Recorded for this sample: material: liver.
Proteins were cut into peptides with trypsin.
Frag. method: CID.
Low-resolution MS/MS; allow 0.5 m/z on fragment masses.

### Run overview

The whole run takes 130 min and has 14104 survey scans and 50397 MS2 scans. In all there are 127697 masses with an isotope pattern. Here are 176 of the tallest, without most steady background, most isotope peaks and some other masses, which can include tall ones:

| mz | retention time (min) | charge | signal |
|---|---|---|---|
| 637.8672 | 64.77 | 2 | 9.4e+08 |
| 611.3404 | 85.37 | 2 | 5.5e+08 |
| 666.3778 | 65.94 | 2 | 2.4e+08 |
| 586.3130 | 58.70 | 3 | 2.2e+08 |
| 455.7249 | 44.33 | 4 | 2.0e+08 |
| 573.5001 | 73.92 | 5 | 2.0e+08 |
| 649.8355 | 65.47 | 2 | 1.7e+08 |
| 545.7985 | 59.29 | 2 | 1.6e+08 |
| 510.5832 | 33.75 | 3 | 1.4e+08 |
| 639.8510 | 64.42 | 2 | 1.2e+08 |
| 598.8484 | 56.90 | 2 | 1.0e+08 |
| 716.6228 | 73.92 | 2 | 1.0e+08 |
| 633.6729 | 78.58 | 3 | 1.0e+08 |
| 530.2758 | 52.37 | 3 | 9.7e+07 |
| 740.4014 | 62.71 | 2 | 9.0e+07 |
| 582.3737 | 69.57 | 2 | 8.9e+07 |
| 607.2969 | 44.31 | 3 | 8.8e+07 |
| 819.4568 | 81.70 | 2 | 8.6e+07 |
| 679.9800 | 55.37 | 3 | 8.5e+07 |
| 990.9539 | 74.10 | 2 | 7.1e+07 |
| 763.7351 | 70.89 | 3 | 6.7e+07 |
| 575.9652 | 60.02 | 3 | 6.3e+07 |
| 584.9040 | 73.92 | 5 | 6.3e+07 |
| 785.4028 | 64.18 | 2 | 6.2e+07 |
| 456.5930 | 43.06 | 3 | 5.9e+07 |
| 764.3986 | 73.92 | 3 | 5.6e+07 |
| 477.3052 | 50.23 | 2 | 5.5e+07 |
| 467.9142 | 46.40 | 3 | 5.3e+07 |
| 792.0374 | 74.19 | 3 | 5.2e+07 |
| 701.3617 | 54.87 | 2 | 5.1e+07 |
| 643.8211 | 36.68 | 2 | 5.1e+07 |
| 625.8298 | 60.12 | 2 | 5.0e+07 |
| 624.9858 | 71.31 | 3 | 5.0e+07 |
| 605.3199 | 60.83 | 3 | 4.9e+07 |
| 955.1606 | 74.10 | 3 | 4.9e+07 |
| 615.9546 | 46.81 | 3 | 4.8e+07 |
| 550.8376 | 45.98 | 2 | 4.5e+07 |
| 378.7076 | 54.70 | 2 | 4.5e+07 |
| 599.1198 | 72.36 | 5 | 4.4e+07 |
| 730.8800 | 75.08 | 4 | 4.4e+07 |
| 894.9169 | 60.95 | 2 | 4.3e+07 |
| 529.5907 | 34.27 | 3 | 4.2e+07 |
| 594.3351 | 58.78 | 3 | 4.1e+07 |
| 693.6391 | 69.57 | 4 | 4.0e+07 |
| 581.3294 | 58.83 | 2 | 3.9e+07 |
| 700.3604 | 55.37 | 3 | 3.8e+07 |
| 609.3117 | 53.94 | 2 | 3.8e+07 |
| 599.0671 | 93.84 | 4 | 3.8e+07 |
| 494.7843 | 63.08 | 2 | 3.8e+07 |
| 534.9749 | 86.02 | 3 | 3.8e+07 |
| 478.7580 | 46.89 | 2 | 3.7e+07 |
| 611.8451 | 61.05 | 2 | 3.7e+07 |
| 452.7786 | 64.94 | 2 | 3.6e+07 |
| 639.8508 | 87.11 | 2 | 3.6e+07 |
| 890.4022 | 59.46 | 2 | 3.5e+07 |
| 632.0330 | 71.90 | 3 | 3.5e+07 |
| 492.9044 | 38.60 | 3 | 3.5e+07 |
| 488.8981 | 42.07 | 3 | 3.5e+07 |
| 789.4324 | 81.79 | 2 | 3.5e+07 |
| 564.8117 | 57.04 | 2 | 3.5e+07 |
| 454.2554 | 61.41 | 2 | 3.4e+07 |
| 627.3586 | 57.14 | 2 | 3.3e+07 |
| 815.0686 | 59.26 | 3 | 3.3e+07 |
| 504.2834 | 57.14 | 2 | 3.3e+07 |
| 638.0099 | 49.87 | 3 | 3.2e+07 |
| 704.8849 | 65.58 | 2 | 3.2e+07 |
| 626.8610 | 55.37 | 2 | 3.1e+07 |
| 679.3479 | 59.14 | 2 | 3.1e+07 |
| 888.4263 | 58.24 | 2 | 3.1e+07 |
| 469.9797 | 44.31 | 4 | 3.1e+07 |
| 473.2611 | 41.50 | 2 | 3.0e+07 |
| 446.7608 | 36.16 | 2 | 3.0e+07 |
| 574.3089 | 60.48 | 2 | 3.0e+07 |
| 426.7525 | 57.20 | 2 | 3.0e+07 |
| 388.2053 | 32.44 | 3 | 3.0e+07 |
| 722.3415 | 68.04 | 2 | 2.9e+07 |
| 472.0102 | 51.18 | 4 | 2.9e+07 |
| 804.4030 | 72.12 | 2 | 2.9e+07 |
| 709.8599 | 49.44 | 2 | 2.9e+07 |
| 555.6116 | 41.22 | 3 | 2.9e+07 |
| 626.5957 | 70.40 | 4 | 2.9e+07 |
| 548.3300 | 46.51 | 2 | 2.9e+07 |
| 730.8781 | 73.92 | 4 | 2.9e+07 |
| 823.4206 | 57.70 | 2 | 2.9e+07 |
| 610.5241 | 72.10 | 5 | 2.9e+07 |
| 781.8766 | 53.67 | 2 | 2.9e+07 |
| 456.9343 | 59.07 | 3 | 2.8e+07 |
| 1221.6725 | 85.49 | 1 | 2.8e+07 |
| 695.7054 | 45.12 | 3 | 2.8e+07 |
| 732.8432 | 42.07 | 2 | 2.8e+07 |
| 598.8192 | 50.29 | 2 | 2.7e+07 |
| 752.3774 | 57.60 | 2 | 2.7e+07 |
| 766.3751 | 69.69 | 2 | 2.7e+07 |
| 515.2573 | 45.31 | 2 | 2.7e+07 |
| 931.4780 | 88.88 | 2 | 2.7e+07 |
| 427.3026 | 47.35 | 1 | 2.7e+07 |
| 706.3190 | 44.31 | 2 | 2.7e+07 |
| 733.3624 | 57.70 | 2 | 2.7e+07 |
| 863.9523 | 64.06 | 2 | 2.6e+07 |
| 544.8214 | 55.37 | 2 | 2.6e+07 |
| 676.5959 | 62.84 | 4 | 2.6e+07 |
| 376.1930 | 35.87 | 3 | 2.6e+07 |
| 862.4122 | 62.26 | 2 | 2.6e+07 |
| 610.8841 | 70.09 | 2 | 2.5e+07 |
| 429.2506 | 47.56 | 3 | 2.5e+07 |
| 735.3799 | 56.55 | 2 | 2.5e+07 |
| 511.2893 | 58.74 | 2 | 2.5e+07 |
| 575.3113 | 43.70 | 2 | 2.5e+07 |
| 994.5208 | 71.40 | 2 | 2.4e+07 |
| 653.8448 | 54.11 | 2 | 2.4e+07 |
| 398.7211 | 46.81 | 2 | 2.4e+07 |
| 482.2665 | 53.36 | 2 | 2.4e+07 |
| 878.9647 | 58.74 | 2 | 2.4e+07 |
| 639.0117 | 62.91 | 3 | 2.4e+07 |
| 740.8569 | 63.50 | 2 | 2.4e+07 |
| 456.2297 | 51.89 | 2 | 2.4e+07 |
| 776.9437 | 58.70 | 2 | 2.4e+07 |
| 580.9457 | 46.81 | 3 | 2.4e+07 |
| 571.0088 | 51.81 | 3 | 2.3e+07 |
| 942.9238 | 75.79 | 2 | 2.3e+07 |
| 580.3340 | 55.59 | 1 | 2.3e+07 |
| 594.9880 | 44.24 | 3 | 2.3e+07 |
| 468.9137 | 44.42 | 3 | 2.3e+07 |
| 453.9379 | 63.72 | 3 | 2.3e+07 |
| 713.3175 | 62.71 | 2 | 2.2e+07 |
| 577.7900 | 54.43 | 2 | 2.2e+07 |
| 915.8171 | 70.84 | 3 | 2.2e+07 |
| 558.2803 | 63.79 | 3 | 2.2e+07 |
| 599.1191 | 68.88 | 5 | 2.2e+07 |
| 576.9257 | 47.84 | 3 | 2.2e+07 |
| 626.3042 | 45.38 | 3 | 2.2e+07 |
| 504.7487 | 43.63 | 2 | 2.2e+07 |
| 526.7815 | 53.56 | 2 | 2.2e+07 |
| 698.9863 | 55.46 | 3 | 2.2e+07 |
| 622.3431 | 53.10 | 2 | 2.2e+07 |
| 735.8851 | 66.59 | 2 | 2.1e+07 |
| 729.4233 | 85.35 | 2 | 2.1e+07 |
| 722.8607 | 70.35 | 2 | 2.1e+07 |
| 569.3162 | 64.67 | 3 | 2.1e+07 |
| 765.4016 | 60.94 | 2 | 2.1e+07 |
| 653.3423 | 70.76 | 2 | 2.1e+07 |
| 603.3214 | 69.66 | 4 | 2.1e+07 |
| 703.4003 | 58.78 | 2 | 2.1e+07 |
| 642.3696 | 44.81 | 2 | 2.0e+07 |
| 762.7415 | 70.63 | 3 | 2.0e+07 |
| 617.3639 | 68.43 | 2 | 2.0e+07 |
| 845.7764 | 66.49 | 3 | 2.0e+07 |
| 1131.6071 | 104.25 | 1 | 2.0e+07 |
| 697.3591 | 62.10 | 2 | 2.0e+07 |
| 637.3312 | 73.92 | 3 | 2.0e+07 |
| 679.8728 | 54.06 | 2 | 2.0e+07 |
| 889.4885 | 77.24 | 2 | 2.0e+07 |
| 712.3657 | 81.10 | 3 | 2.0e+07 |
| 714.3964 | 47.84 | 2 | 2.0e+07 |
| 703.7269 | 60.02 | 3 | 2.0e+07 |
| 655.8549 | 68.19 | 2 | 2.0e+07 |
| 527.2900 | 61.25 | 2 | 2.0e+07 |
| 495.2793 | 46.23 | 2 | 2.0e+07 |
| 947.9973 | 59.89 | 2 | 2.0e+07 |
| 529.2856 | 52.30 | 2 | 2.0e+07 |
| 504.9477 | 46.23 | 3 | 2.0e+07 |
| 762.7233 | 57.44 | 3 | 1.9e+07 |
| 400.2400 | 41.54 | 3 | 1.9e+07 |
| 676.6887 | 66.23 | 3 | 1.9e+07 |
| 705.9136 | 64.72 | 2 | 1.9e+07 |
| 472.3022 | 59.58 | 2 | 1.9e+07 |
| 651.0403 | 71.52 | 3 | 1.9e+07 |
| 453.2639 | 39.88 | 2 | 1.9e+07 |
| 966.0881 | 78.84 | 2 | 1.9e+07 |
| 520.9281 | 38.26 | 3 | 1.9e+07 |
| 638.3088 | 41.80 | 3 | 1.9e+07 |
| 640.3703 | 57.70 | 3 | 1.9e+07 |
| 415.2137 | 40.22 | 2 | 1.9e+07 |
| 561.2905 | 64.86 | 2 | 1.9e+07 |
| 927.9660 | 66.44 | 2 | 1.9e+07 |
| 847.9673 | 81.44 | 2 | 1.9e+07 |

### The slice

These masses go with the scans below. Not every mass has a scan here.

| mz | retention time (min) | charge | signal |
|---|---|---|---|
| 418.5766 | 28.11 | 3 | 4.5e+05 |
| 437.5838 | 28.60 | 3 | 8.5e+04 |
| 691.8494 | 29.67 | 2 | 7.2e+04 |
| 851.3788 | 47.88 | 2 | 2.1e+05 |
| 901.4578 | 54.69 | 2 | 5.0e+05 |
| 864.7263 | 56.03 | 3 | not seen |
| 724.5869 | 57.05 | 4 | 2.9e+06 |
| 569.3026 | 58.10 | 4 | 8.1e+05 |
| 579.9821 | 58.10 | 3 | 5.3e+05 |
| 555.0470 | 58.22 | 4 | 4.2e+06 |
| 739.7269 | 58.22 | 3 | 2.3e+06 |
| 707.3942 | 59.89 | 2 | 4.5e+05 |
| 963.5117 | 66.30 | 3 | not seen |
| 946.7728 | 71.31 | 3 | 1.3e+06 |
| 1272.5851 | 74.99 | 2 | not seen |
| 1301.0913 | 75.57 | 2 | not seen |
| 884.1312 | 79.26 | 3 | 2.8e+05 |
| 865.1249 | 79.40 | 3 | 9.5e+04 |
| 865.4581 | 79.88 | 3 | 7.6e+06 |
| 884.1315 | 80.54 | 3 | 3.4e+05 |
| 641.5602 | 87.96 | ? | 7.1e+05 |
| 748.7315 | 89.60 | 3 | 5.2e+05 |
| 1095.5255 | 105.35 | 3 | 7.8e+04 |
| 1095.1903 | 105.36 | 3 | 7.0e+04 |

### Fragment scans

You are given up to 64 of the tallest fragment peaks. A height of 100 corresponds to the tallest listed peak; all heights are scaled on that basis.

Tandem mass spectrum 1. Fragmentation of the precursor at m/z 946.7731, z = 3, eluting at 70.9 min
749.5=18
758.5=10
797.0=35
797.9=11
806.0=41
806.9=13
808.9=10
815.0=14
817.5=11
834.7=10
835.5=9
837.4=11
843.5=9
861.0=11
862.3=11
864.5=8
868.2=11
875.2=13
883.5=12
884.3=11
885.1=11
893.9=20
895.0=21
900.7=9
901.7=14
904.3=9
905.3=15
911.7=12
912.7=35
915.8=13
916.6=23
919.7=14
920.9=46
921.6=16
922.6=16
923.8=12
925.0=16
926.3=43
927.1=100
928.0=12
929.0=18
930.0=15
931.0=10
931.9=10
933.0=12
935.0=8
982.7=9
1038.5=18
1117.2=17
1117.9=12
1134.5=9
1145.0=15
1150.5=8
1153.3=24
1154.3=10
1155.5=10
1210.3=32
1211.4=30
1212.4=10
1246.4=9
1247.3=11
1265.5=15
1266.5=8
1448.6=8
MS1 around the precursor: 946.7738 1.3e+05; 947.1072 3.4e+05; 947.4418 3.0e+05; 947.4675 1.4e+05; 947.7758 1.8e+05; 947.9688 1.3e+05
Sequence: AFTSQASATMHLPATIGDYTDFYSSR, probability 90%
Assigned peaks: 875.2 is y7; 1153.3 is y9; 1210.3 is y10; 797.0 is y14^2; 1117.2 is y20^2; 1246.4 is b12; 758.5 is b15^2; 815.0 is b16^2; 843.5 is b17^2; 806.0 is b16-H2O^2; 1154.3 is y9 13C; 1211.4 is y10 13C

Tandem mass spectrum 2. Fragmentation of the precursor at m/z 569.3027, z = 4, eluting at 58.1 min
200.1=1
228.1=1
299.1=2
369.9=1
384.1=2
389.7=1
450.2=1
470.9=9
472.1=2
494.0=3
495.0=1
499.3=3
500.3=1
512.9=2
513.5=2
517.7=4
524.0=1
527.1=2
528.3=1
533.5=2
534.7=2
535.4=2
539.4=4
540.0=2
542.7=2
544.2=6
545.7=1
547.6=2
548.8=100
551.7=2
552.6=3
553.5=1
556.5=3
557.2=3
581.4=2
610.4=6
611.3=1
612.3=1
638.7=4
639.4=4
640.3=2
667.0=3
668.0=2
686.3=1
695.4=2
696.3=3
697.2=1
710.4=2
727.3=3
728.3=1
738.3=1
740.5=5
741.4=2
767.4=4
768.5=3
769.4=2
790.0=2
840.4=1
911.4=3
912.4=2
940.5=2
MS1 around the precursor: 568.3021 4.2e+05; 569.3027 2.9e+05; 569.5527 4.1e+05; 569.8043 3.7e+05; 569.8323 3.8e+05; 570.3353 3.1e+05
Sequence: no reliable match

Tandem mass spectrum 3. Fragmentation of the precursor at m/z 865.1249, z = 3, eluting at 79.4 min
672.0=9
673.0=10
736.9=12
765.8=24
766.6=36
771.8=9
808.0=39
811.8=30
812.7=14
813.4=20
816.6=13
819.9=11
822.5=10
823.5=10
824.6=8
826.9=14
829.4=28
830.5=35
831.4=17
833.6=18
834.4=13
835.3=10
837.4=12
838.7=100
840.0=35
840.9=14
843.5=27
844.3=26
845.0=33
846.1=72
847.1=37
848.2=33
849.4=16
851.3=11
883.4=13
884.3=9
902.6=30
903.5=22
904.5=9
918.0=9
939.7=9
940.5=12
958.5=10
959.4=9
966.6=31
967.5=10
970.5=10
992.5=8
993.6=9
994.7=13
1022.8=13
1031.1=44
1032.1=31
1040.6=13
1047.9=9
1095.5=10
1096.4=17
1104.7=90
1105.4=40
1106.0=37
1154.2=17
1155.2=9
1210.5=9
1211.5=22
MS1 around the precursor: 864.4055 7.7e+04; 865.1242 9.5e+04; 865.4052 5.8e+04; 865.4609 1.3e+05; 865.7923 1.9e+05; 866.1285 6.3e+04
Sequence: TANVFEQIC(+57.02)GLQQGDHLALILPR, probability 99%
Assigned peaks: 1104.7 is y10; 846.1 is y15^2; 902.6 is y16^2; 966.6 is y17^2; 1031.1 is y18^2; 1154.2 is y20^2; 808.0 is y21^3; 1105.4 is b20^2

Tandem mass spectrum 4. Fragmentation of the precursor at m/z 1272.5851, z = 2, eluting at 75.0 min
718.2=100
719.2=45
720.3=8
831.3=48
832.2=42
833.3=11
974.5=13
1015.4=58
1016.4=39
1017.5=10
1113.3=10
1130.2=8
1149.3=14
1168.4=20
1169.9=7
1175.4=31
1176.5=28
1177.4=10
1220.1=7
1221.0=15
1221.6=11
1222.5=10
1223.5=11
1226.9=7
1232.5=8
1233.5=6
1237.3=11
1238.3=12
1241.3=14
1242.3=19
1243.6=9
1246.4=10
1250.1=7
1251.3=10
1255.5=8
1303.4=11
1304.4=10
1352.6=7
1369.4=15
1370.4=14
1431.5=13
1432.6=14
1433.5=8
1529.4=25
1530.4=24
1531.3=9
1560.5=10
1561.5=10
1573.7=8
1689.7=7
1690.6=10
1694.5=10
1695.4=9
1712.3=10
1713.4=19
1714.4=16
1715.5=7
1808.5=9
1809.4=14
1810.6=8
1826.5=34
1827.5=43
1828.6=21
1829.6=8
Sequence: GVFC(+57.02)DYLEEGAQC(+57.02)PSLPSYVPR, probability 90%
Assigned peaks: 718.2 is y6; 831.3 is y7; 1015.4 is y9; 1175.4 is y10; 1303.4 is y11; 1431.5 is y13; 1560.5 is y14; 1689.7 is y15; 1113.3 is b9; 1241.3 is b11; 1369.4 is b12; 1529.4 is b13; 1826.5 is b16; 974.5 is y17-H2O^2; 719.2 is y6 13C; 1016.4 is y9 13C; 1176.5 is y10 13C; 1304.4 is y11 13C; 1370.4 is b12 13C; 1530.4 is b13 13C; 1561.5 is y14 13C; 1827.5 is b16 13C

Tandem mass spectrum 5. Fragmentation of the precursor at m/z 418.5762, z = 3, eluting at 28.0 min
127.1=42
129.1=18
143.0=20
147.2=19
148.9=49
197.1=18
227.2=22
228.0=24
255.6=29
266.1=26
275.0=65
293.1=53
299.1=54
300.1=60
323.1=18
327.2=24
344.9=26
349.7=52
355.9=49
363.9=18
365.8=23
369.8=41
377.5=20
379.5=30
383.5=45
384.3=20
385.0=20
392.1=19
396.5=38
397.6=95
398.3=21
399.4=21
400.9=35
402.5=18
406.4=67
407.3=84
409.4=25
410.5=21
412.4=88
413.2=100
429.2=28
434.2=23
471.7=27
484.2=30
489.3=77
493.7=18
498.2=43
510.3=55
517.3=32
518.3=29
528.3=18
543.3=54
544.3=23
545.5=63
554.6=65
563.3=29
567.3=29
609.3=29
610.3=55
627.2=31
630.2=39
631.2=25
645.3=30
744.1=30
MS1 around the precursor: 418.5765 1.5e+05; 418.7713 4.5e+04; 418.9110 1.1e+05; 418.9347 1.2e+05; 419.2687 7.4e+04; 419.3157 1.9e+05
Sequence: RGLC(+57.02)GTVLIHK, probability 99%
Assigned peaks: 147.2 is y1; 510.3 is y4; 609.3 is y5; 355.9 is y6^2; 327.2 is b3; 645.3 is b6; 323.1 is b6^2; 429.2 is b8^2; 554.6 is b10^2; 266.1 is y2-H2O; 197.1 is b2-NH3; 299.1 is a3; 129.1 is a1 or y1-H2O

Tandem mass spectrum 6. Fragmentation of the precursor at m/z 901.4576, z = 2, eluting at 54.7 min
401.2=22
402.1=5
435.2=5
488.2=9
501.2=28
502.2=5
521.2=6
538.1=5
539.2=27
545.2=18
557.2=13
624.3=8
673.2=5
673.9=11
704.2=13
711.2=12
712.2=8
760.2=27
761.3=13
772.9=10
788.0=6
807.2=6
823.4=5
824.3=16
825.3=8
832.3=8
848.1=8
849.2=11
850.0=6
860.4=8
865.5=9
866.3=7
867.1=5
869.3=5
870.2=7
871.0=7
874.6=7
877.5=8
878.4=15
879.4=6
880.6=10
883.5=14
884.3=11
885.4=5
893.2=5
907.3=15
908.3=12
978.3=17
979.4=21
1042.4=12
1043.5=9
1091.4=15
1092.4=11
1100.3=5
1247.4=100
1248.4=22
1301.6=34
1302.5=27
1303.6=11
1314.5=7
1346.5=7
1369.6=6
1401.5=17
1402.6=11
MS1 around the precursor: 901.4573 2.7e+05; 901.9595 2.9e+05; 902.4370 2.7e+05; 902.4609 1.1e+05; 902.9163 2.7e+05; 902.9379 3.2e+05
Sequence: (+57.02)-VTNEPILAFSQGSPER, probability 85%
Assigned peaks: 401.2 is y3; 488.2 is y4; 545.2 is y5; 673.2 is y6; 760.2 is y7; 907.3 is y8; 978.3 is y9; 1091.4 is y10; 1301.6 is y12; 772.9 is y14^2; 823.4 is y15^2; 501.2 is b4; 711.2 is b6; 824.3 is b7; 1042.4 is b9; 1314.5 is b12; 1401.5 is b13; 807.2 is b7-NH3; 877.5 is b8-H2O; 878.4 is b8-NH3; 402.1 is y3 13C; 502.2 is b4 13C; 761.3 is y7 13C; 825.3 is b7 13C; 879.4 is b8-NH3 13C; 1043.5 is b9 13C; 1092.4 is y10 13C; 1302.5 is y12 13C; 1402.6 is b13 13C

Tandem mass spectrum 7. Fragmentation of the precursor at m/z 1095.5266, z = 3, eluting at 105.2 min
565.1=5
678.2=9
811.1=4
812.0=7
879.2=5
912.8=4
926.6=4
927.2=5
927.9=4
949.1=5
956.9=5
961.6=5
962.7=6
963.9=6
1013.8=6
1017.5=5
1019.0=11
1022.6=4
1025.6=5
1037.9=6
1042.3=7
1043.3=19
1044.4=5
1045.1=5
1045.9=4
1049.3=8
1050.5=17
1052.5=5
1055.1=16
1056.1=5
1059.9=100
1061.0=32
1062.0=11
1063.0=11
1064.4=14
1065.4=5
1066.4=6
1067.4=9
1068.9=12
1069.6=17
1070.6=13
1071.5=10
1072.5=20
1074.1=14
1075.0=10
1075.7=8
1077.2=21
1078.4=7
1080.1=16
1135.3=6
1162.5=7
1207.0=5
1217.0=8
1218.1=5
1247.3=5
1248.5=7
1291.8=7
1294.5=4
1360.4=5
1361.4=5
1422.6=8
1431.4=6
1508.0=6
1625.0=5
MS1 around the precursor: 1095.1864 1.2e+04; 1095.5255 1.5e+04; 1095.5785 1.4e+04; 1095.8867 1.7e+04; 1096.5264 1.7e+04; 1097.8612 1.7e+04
Sequence: TEAQPFDPTFILAC(+57.02)APC(+57.02)NVIC(+57.02)SILFNER as its M+1 isotope, probability 55%
Assigned peaks: 565.1 is y4; 678.2 is y5; 962.7 is y16^2; 1019.0 is y17^2; 1075.7 is y18^2; 1017.5 is b18^2

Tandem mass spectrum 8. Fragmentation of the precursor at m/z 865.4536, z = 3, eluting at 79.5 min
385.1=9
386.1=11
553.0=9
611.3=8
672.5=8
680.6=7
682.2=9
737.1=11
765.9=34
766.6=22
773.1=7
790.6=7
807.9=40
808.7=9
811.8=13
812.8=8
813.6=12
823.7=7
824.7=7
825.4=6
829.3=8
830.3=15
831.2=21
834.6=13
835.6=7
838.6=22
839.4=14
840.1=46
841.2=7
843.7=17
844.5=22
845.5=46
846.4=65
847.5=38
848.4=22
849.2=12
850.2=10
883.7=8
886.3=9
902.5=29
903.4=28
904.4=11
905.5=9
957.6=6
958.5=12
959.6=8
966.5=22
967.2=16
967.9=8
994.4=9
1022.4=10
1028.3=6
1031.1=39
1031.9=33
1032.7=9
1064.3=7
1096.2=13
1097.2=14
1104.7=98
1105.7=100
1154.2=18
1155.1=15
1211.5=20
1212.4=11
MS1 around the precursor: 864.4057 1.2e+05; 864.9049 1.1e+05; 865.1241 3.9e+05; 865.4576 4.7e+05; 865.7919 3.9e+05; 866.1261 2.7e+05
Compared with scan 3, the neutral mass is about 0.99 Da heavier. Recurring here: that scan's b20^2, y15^2, y16^2, y17^2, y18^2 and y20^2.
Sequence: TAN(+0.98)VFEQIC(+57.02)GLQQGDHLALILPR, probability 85% or TANVFEQIC(+57.02)GLQQGDHLALILPR as its M+1 isotope, probability 5%
Assigned peaks (first sequence): 385.1 is y3; 611.3 is y5; 553.0 is y10^2; 765.9 is y14^2; 846.4 is y15^2; 902.5 is y16^2; 966.5 is y17^2; 1031.1 is y18^2; 1154.2 is y20^2; 1211.5 is y21^2; 1064.3 is b9; 1105.7 is b20^2; 737.1 is b13-H2O^2 or y19^3; 1104.7 is y10 or y19^2

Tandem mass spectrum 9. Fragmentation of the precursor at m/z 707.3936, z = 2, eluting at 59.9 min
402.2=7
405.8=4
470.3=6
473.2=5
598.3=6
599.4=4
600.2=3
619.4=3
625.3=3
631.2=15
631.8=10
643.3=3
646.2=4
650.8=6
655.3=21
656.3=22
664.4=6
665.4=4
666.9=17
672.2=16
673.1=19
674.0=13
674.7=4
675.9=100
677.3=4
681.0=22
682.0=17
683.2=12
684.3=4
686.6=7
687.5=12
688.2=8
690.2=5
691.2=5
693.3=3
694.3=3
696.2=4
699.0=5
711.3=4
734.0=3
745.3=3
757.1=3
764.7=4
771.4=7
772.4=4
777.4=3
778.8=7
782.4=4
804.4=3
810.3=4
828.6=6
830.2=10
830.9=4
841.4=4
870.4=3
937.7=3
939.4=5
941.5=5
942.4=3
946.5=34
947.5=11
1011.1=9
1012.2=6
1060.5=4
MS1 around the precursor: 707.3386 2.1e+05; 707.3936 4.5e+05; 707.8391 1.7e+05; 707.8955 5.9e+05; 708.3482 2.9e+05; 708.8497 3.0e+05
Sequence: SSGLQAVANIAGGIR, probability 60%
Assigned peaks: 402.2 is y4; 771.4 is y8; 870.4 is y9; 643.3 is b7; 625.3 is b7-H2O; 810.3 is b9-H2O; 772.4 is y8 13C

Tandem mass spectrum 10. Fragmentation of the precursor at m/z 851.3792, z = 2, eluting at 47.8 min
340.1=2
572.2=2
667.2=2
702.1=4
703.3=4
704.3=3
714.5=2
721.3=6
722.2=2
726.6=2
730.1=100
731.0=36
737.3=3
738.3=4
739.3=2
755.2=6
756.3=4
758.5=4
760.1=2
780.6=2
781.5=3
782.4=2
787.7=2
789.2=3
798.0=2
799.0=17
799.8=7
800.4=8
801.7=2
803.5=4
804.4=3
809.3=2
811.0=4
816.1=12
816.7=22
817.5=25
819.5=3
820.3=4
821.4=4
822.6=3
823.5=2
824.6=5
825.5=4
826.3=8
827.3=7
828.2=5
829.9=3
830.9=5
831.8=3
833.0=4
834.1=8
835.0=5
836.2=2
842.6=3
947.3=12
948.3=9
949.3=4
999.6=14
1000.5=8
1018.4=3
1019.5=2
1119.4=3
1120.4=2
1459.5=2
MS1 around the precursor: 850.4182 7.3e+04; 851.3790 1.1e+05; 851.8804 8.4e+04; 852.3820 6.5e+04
Sequence: (+57.02)-GEPGGQTAPYDFYSR, probability 35%
Assigned peaks: 947.3 is y7; 1018.4 is y8; 730.1 is y13^2; 755.2 is b8; 737.3 is b8-H2O; 738.3 is b8-NH3; 842.6 is prec-H2O^2; 739.3 is b8-NH3 13C; 756.3 is b8 13C; 948.3 is y7 13C; 1019.5 is y8 13C

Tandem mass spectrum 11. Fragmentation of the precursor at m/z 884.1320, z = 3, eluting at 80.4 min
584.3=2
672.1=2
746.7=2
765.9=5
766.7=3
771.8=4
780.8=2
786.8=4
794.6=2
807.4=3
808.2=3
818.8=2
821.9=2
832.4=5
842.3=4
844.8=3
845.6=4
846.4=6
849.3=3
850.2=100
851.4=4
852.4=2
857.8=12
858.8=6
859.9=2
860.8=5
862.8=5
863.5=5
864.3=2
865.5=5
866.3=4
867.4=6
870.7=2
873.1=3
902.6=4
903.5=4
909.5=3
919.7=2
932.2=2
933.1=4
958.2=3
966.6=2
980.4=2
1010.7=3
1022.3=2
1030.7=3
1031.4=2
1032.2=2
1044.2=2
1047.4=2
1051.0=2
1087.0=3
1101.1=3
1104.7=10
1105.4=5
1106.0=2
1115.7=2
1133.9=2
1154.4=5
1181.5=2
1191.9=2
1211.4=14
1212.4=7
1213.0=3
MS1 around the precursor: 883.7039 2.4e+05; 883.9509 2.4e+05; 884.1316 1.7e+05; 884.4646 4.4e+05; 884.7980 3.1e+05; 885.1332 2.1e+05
Sequence: (+57.02)-TANVFEQIC(+57.02)GLQQGDHLALILPR, probability 60%
Assigned peaks: 1104.7 is y10; 1211.4 is y21^2

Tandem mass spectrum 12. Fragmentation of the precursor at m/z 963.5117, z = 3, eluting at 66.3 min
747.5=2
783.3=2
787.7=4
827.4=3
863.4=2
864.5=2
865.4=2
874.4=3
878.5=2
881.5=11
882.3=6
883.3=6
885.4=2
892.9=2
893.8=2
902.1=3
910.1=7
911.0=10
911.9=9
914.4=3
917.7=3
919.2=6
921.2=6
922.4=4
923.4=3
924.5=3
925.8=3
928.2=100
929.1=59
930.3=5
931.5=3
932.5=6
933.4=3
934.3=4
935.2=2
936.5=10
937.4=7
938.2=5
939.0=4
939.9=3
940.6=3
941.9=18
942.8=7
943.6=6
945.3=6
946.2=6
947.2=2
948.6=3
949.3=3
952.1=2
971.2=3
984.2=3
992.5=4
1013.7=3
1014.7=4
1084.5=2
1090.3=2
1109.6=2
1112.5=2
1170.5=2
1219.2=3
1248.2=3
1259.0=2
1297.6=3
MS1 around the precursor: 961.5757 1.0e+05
Sequence: unknown

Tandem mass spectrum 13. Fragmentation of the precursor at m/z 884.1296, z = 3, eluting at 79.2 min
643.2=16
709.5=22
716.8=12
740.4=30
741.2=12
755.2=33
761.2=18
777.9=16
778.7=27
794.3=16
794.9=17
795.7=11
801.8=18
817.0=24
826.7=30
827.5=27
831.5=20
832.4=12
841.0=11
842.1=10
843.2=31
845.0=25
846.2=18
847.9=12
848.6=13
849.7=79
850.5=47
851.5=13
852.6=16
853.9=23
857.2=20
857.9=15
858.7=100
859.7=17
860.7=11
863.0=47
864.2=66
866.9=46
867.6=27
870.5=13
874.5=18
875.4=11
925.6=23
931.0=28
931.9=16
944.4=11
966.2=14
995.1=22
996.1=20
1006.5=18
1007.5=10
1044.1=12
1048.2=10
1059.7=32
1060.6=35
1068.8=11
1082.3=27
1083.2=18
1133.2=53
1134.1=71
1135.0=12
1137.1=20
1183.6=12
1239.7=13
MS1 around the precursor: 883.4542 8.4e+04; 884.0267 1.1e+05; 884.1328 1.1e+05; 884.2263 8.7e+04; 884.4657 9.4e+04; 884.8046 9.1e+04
Sequence: TANVFEQIC(+57.02)GLQQGDH(+57.02)LALILPR, probability 25% or TANVFEQIC(+57.02)GLQQGD(+57.02)HLALILPR, probability 10%
These differ only in where the modification sits.
Assigned peaks (first sequence): 709.5 is y12^2; 874.5 is y15^2; 931.0 is y16^2; 995.1 is y17^2; 1059.7 is y18^2; 1133.2 is y19^2; 1239.7 is y21^2; 831.5 is b15^2

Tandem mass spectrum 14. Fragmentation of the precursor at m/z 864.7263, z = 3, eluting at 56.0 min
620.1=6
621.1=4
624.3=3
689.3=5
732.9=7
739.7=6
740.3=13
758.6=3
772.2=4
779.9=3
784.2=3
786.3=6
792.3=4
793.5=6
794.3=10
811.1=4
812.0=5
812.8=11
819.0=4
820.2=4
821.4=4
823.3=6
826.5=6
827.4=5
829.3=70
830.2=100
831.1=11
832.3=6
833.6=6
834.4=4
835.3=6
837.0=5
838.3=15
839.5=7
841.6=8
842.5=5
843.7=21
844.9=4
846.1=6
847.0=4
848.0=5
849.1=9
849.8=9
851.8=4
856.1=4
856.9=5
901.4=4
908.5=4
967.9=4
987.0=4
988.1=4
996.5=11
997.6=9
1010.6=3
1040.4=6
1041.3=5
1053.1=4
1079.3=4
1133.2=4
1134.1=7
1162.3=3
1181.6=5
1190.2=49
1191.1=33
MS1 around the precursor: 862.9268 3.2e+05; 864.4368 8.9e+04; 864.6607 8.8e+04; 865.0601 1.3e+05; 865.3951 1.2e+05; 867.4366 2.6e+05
Sequence: (+57.02)-GVNC(+57.02)IDYYSGGDKPYLISGADDR, probability 30%
Assigned peaks: 846.1 is y8; 996.5 is y18^2; 1190.2 is y21^2; 829.3 is y8-NH3; 847.0 is y8 13C

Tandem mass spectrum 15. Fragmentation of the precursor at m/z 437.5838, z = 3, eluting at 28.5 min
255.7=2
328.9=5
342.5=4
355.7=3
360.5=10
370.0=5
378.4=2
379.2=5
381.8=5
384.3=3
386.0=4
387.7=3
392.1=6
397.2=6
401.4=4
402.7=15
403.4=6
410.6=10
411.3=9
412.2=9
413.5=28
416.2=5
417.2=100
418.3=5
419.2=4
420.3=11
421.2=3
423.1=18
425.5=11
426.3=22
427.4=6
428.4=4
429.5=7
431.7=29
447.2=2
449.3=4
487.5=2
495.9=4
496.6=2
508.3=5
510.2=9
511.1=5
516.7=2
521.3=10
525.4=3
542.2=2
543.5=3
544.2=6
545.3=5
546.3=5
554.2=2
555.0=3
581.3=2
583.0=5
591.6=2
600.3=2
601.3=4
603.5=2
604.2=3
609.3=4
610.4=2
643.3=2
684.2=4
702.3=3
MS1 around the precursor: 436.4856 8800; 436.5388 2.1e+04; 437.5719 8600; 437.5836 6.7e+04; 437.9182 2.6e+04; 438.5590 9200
Compared with scan 5, this peptide measures about 57.02 Da heavier. Shared peaks include that scan's y4 and y5. Moved by the same mass: that scan's b6 to 702.3.
Sequence: (+57.02)-RGLC(+57.02)GTVLIHK, probability 60%
Assigned peaks: 397.2 is y3; 510.2 is y4; 609.3 is y5; 521.3 is y9^2; 544.2 is b4; 601.3 is b5; 702.3 is b6; 431.7 is prec-H2O^3; 610.4 is y5 13C

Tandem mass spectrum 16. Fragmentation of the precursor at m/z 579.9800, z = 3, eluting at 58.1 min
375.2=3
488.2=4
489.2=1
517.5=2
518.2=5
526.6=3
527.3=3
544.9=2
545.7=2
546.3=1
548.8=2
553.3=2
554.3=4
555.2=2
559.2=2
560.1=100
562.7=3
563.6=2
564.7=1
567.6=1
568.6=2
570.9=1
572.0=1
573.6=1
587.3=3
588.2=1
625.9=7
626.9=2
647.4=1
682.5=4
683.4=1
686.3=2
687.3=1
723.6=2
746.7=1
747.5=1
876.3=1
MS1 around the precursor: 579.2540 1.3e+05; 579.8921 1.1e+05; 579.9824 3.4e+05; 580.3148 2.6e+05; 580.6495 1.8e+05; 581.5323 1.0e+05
Sequence: (+57.02)-LLHDC(+57.02)GLSVVVLEAR, probability 25% or LLH(+57.02)DC(+57.02)GLSVVVLEAR, probability 5%
These differ only in where the modification sits.
Assigned peaks (first sequence): 375.2 is y3; 488.2 is y4; 587.3 is y5; 686.3 is y6; 526.6 is b9^2; 625.9 is b11^2; 682.5 is b12^2; 489.2 is y4 13C; 588.2 is y5 13C

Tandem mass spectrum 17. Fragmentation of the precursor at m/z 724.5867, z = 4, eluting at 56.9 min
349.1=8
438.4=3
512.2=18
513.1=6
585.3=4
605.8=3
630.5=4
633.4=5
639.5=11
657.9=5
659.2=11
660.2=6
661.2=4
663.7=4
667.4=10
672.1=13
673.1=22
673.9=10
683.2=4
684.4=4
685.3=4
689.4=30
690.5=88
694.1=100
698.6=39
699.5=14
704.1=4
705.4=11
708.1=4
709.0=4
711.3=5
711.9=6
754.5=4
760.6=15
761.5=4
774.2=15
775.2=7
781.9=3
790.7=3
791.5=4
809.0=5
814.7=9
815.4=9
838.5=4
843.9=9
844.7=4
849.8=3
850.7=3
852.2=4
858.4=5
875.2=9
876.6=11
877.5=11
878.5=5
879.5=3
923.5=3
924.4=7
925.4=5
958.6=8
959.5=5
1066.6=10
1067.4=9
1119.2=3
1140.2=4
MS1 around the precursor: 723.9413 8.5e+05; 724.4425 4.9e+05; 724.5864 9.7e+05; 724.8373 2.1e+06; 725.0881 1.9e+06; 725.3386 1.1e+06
Sequence: AFTSQASATMHLPATIGD(+57.02)YTDFYSSR, probability 25% or (+57.02)-AFTSQASATMHLPATIGDYTDFYSSR, probability 5%
These differ only in where the modification sits.
Assigned peaks (first sequence): 349.1 is y3; 512.2 is y4; 659.2 is y5; 774.2 is y6; 875.2 is y7; 1066.6 is y18^2; 814.7 is b16^2; 513.1 is y4 13C; 660.2 is y5 13C; 775.2 is y6 13C

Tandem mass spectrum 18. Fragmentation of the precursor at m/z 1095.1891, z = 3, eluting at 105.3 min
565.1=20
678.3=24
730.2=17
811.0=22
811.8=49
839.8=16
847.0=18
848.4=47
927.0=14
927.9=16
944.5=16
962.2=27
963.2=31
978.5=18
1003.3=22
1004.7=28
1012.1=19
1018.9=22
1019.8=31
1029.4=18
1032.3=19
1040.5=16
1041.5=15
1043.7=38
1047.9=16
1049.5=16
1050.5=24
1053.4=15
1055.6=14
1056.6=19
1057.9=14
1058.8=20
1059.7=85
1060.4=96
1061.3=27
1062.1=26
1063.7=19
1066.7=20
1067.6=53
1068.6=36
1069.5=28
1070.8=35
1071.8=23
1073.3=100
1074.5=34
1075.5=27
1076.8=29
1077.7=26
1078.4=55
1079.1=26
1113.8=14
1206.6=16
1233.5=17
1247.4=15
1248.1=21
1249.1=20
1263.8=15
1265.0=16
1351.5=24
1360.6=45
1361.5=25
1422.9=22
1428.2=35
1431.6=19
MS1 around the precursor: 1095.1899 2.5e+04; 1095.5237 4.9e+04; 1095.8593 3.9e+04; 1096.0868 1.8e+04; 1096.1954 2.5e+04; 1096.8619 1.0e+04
Sequence: TEAQPFDPTFILAC(+57.02)APC(+57.02)NVIC(+57.02)SILFNER, probability 90%
Assigned peaks: 565.1 is y4; 678.3 is y5; 847.0 is y14^2; 927.0 is y15^2; 1018.9 is y17^2; 1248.1 is y21^2; 1360.6 is b12; 1431.6 is b13; 1247.4 is b22^2 or b11; 1361.5 is b12 13C

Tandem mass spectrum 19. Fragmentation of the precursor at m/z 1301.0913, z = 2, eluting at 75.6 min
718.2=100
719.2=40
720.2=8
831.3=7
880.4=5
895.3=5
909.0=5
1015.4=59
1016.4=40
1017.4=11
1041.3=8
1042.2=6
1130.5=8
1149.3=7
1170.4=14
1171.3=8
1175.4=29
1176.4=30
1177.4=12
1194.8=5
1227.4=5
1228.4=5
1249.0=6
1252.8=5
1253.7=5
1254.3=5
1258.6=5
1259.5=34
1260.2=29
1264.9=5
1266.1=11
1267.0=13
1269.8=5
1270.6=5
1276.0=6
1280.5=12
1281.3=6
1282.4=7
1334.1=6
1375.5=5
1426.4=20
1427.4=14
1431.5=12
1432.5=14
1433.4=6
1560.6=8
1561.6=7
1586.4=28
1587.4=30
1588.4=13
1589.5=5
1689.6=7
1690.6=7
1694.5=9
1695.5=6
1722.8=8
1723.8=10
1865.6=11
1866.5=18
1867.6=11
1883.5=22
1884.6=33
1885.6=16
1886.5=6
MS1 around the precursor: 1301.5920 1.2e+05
Sequence: (+57.02)-GVFC(+57.02)DYLEEGAQC(+57.02)PSLPSYVPR, probability 35%
Assigned peaks: 718.2 is y6; 831.3 is y7; 1015.4 is y9; 1175.4 is y10; 1431.5 is y13; 1560.6 is y14; 1689.6 is y15; 1041.3 is b8; 1170.4 is b9; 1227.4 is b10; 1426.4 is b12; 1586.4 is b13; 1883.5 is b16; 1280.5 is b11-H2O; 1865.6 is b16-H2O; 1866.5 is b16-NH3; 719.2 is y6 13C; 1016.4 is y9 13C; 1042.2 is b8 13C; 1171.3 is b9 13C; 1228.4 is b10 13C; 1281.3 is b11-H2O 13C; 1427.4 is b12 13C; 1561.6 is y14 13C; 1587.4 is b13 13C; 1690.6 is y15 13C; 1867.6 is b16-NH3 13C

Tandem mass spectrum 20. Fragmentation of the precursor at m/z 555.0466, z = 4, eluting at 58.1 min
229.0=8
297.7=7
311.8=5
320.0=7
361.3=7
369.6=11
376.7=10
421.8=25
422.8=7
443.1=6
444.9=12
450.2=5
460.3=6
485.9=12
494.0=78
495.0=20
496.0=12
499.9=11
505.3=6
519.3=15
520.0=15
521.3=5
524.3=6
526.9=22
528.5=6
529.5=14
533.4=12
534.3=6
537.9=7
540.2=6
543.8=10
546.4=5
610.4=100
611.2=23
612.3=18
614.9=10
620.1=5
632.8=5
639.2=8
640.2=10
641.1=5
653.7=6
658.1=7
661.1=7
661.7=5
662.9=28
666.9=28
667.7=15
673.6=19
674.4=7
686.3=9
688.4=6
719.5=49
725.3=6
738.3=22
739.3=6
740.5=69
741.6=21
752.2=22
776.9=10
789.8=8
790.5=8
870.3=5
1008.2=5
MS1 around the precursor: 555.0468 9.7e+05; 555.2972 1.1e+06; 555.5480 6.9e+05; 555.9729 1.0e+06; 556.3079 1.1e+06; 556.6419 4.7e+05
Sequence: AKPNEVVFLDDFGSNLKPAR, probability 99%
Assigned peaks: 421.8 is y8^2; 610.4 is y11^2; 666.9 is y12^2; 740.5 is y13^2; 494.0 is y13^3; 673.6 is y18^3; 540.2 is b5; 639.2 is b6; 738.3 is b7; 499.9 is b9^2; 614.9 is b11^2; 688.4 is b12^2; 543.8 is y10-H2O^2; 739.3 is b7 13C

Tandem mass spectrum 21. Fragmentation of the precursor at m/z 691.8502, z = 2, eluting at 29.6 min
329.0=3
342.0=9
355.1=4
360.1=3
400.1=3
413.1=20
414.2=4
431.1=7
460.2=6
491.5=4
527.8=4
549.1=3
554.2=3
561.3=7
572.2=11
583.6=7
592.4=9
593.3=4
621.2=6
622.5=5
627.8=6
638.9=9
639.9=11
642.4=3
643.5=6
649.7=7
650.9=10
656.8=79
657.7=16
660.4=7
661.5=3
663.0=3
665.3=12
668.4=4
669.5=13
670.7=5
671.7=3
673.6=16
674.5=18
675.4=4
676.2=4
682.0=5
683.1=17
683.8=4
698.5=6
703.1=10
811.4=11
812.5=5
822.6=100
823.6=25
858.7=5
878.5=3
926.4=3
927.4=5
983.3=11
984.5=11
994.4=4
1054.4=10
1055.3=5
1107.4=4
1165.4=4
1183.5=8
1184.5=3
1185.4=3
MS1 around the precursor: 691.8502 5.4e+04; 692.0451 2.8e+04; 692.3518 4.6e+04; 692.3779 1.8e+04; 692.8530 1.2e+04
Sequence: (+57.02)-AAEAGDLHTALEK, probability 70%
Assigned peaks: 460.2 is y4; 561.3 is y5; 811.4 is y7; 926.4 is y8; 983.3 is y9; 1054.4 is y10; 527.8 is y10^2; 1183.5 is y11; 592.4 is y11^2; 627.8 is y12^2; 329.0 is b3; 400.1 is b4; 572.2 is b6; 994.4 is b10; 1107.4 is b11; 683.1 is prec-H2O^2; 812.5 is y7 13C; 1055.3 is y10 13C; 1184.5 is y11 13C

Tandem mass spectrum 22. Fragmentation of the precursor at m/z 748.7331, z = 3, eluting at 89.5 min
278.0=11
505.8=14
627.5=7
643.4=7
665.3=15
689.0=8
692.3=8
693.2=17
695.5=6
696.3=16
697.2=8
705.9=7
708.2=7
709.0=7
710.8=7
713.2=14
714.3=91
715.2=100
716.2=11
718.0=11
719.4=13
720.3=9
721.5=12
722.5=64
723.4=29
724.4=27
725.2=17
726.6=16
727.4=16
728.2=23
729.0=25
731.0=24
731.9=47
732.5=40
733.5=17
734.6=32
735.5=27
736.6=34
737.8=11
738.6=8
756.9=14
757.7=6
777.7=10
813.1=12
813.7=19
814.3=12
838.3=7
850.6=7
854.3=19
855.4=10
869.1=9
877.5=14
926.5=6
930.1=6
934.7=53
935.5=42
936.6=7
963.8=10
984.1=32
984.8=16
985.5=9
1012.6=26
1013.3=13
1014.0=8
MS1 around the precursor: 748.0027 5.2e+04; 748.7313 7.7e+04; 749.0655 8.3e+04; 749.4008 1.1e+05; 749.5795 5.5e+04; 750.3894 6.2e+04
Sequence: (+57.02)-YGVNQLEEMLRPLVEAGLR, probability 85%
Assigned peaks: 854.3 is y8; 505.8 is y9^2; 692.3 is y12^2; 756.9 is y13^2; 813.7 is y14^2; 877.5 is y15^2; 934.7 is y16^2; 984.1 is y17^2; 1012.6 is y18^2; 278.0 is b2; 732.5 is b6; 850.6 is b14^2; 714.3 is b6-H2O; 715.2 is b6-NH3; 716.2 is b6-NH3 13C; 733.5 is b6 13C; 855.4 is y8 13C

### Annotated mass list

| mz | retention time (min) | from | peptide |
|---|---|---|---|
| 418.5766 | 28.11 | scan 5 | RGLC(+57.02)GTVLIHK |
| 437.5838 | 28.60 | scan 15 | (+57.02)-RGLC(+57.02)GTVLIHK (uncertain) |
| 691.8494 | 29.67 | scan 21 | (+57.02)-AAEAGDLHTALEK (uncertain) |
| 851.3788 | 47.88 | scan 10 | (+57.02)-GEPGGQTAPYDFYSR (only a guess) |
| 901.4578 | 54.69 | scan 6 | (+57.02)-VTNEPILAFSQGSPER |
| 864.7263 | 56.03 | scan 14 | (+57.02)-GVNC(+57.02)IDYYSGGDKPYLISGADDR (only a guess) |
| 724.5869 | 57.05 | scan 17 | AFTSQASATMHLPATIGD(+57.02)YTDFYSSR (only a guess) |
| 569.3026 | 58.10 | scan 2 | unlabelled |
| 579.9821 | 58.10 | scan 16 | (+57.02)-LLHDC(+57.02)GLSVVVLEAR (only a guess) |
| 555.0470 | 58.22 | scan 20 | AKPNEVVFLDDFGSNLKPAR |
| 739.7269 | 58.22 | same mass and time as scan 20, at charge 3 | AKPNEVVFLDDFGSNLKPAR |
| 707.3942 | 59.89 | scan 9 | SSGLQAVANIAGGIR (uncertain) |
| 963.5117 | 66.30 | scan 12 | unlabelled |
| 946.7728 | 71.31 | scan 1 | AFTSQASATMHLPATIGDYTDFYSSR |
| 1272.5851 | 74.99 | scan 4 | GVFC(+57.02)DYLEEGAQC(+57.02)PSLPSYVPR |
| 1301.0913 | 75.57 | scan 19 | (+57.02)-GVFC(+57.02)DYLEEGAQC(+57.02)PSLPSYVPR (only a guess) |
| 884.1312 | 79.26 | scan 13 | TANVFEQIC(+57.02)GLQQGDH(+57.02)LALILPR (only a guess) |
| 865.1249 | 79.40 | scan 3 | TANVFEQIC(+57.02)GLQQGDHLALILPR |
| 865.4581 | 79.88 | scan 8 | TAN(+0.98)VFEQIC(+57.02)GLQQGDHLALILPR (modification uncertain) |
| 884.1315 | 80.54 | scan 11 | (+57.02)-TANVFEQIC(+57.02)GLQQGDHLALILPR (uncertain) |
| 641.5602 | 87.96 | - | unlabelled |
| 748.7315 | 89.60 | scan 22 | (+57.02)-YGVNQLEEMLRPLVEAGLR |
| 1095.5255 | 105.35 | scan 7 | TEAQPFDPTFILAC(+57.02)APC(+57.02)NVIC(+57.02)SILFNER as its M+1 isotope (uncertain) |
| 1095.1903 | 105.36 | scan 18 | TEAQPFDPTFILAC(+57.02)APC(+57.02)NVIC(+57.02)SILFNER |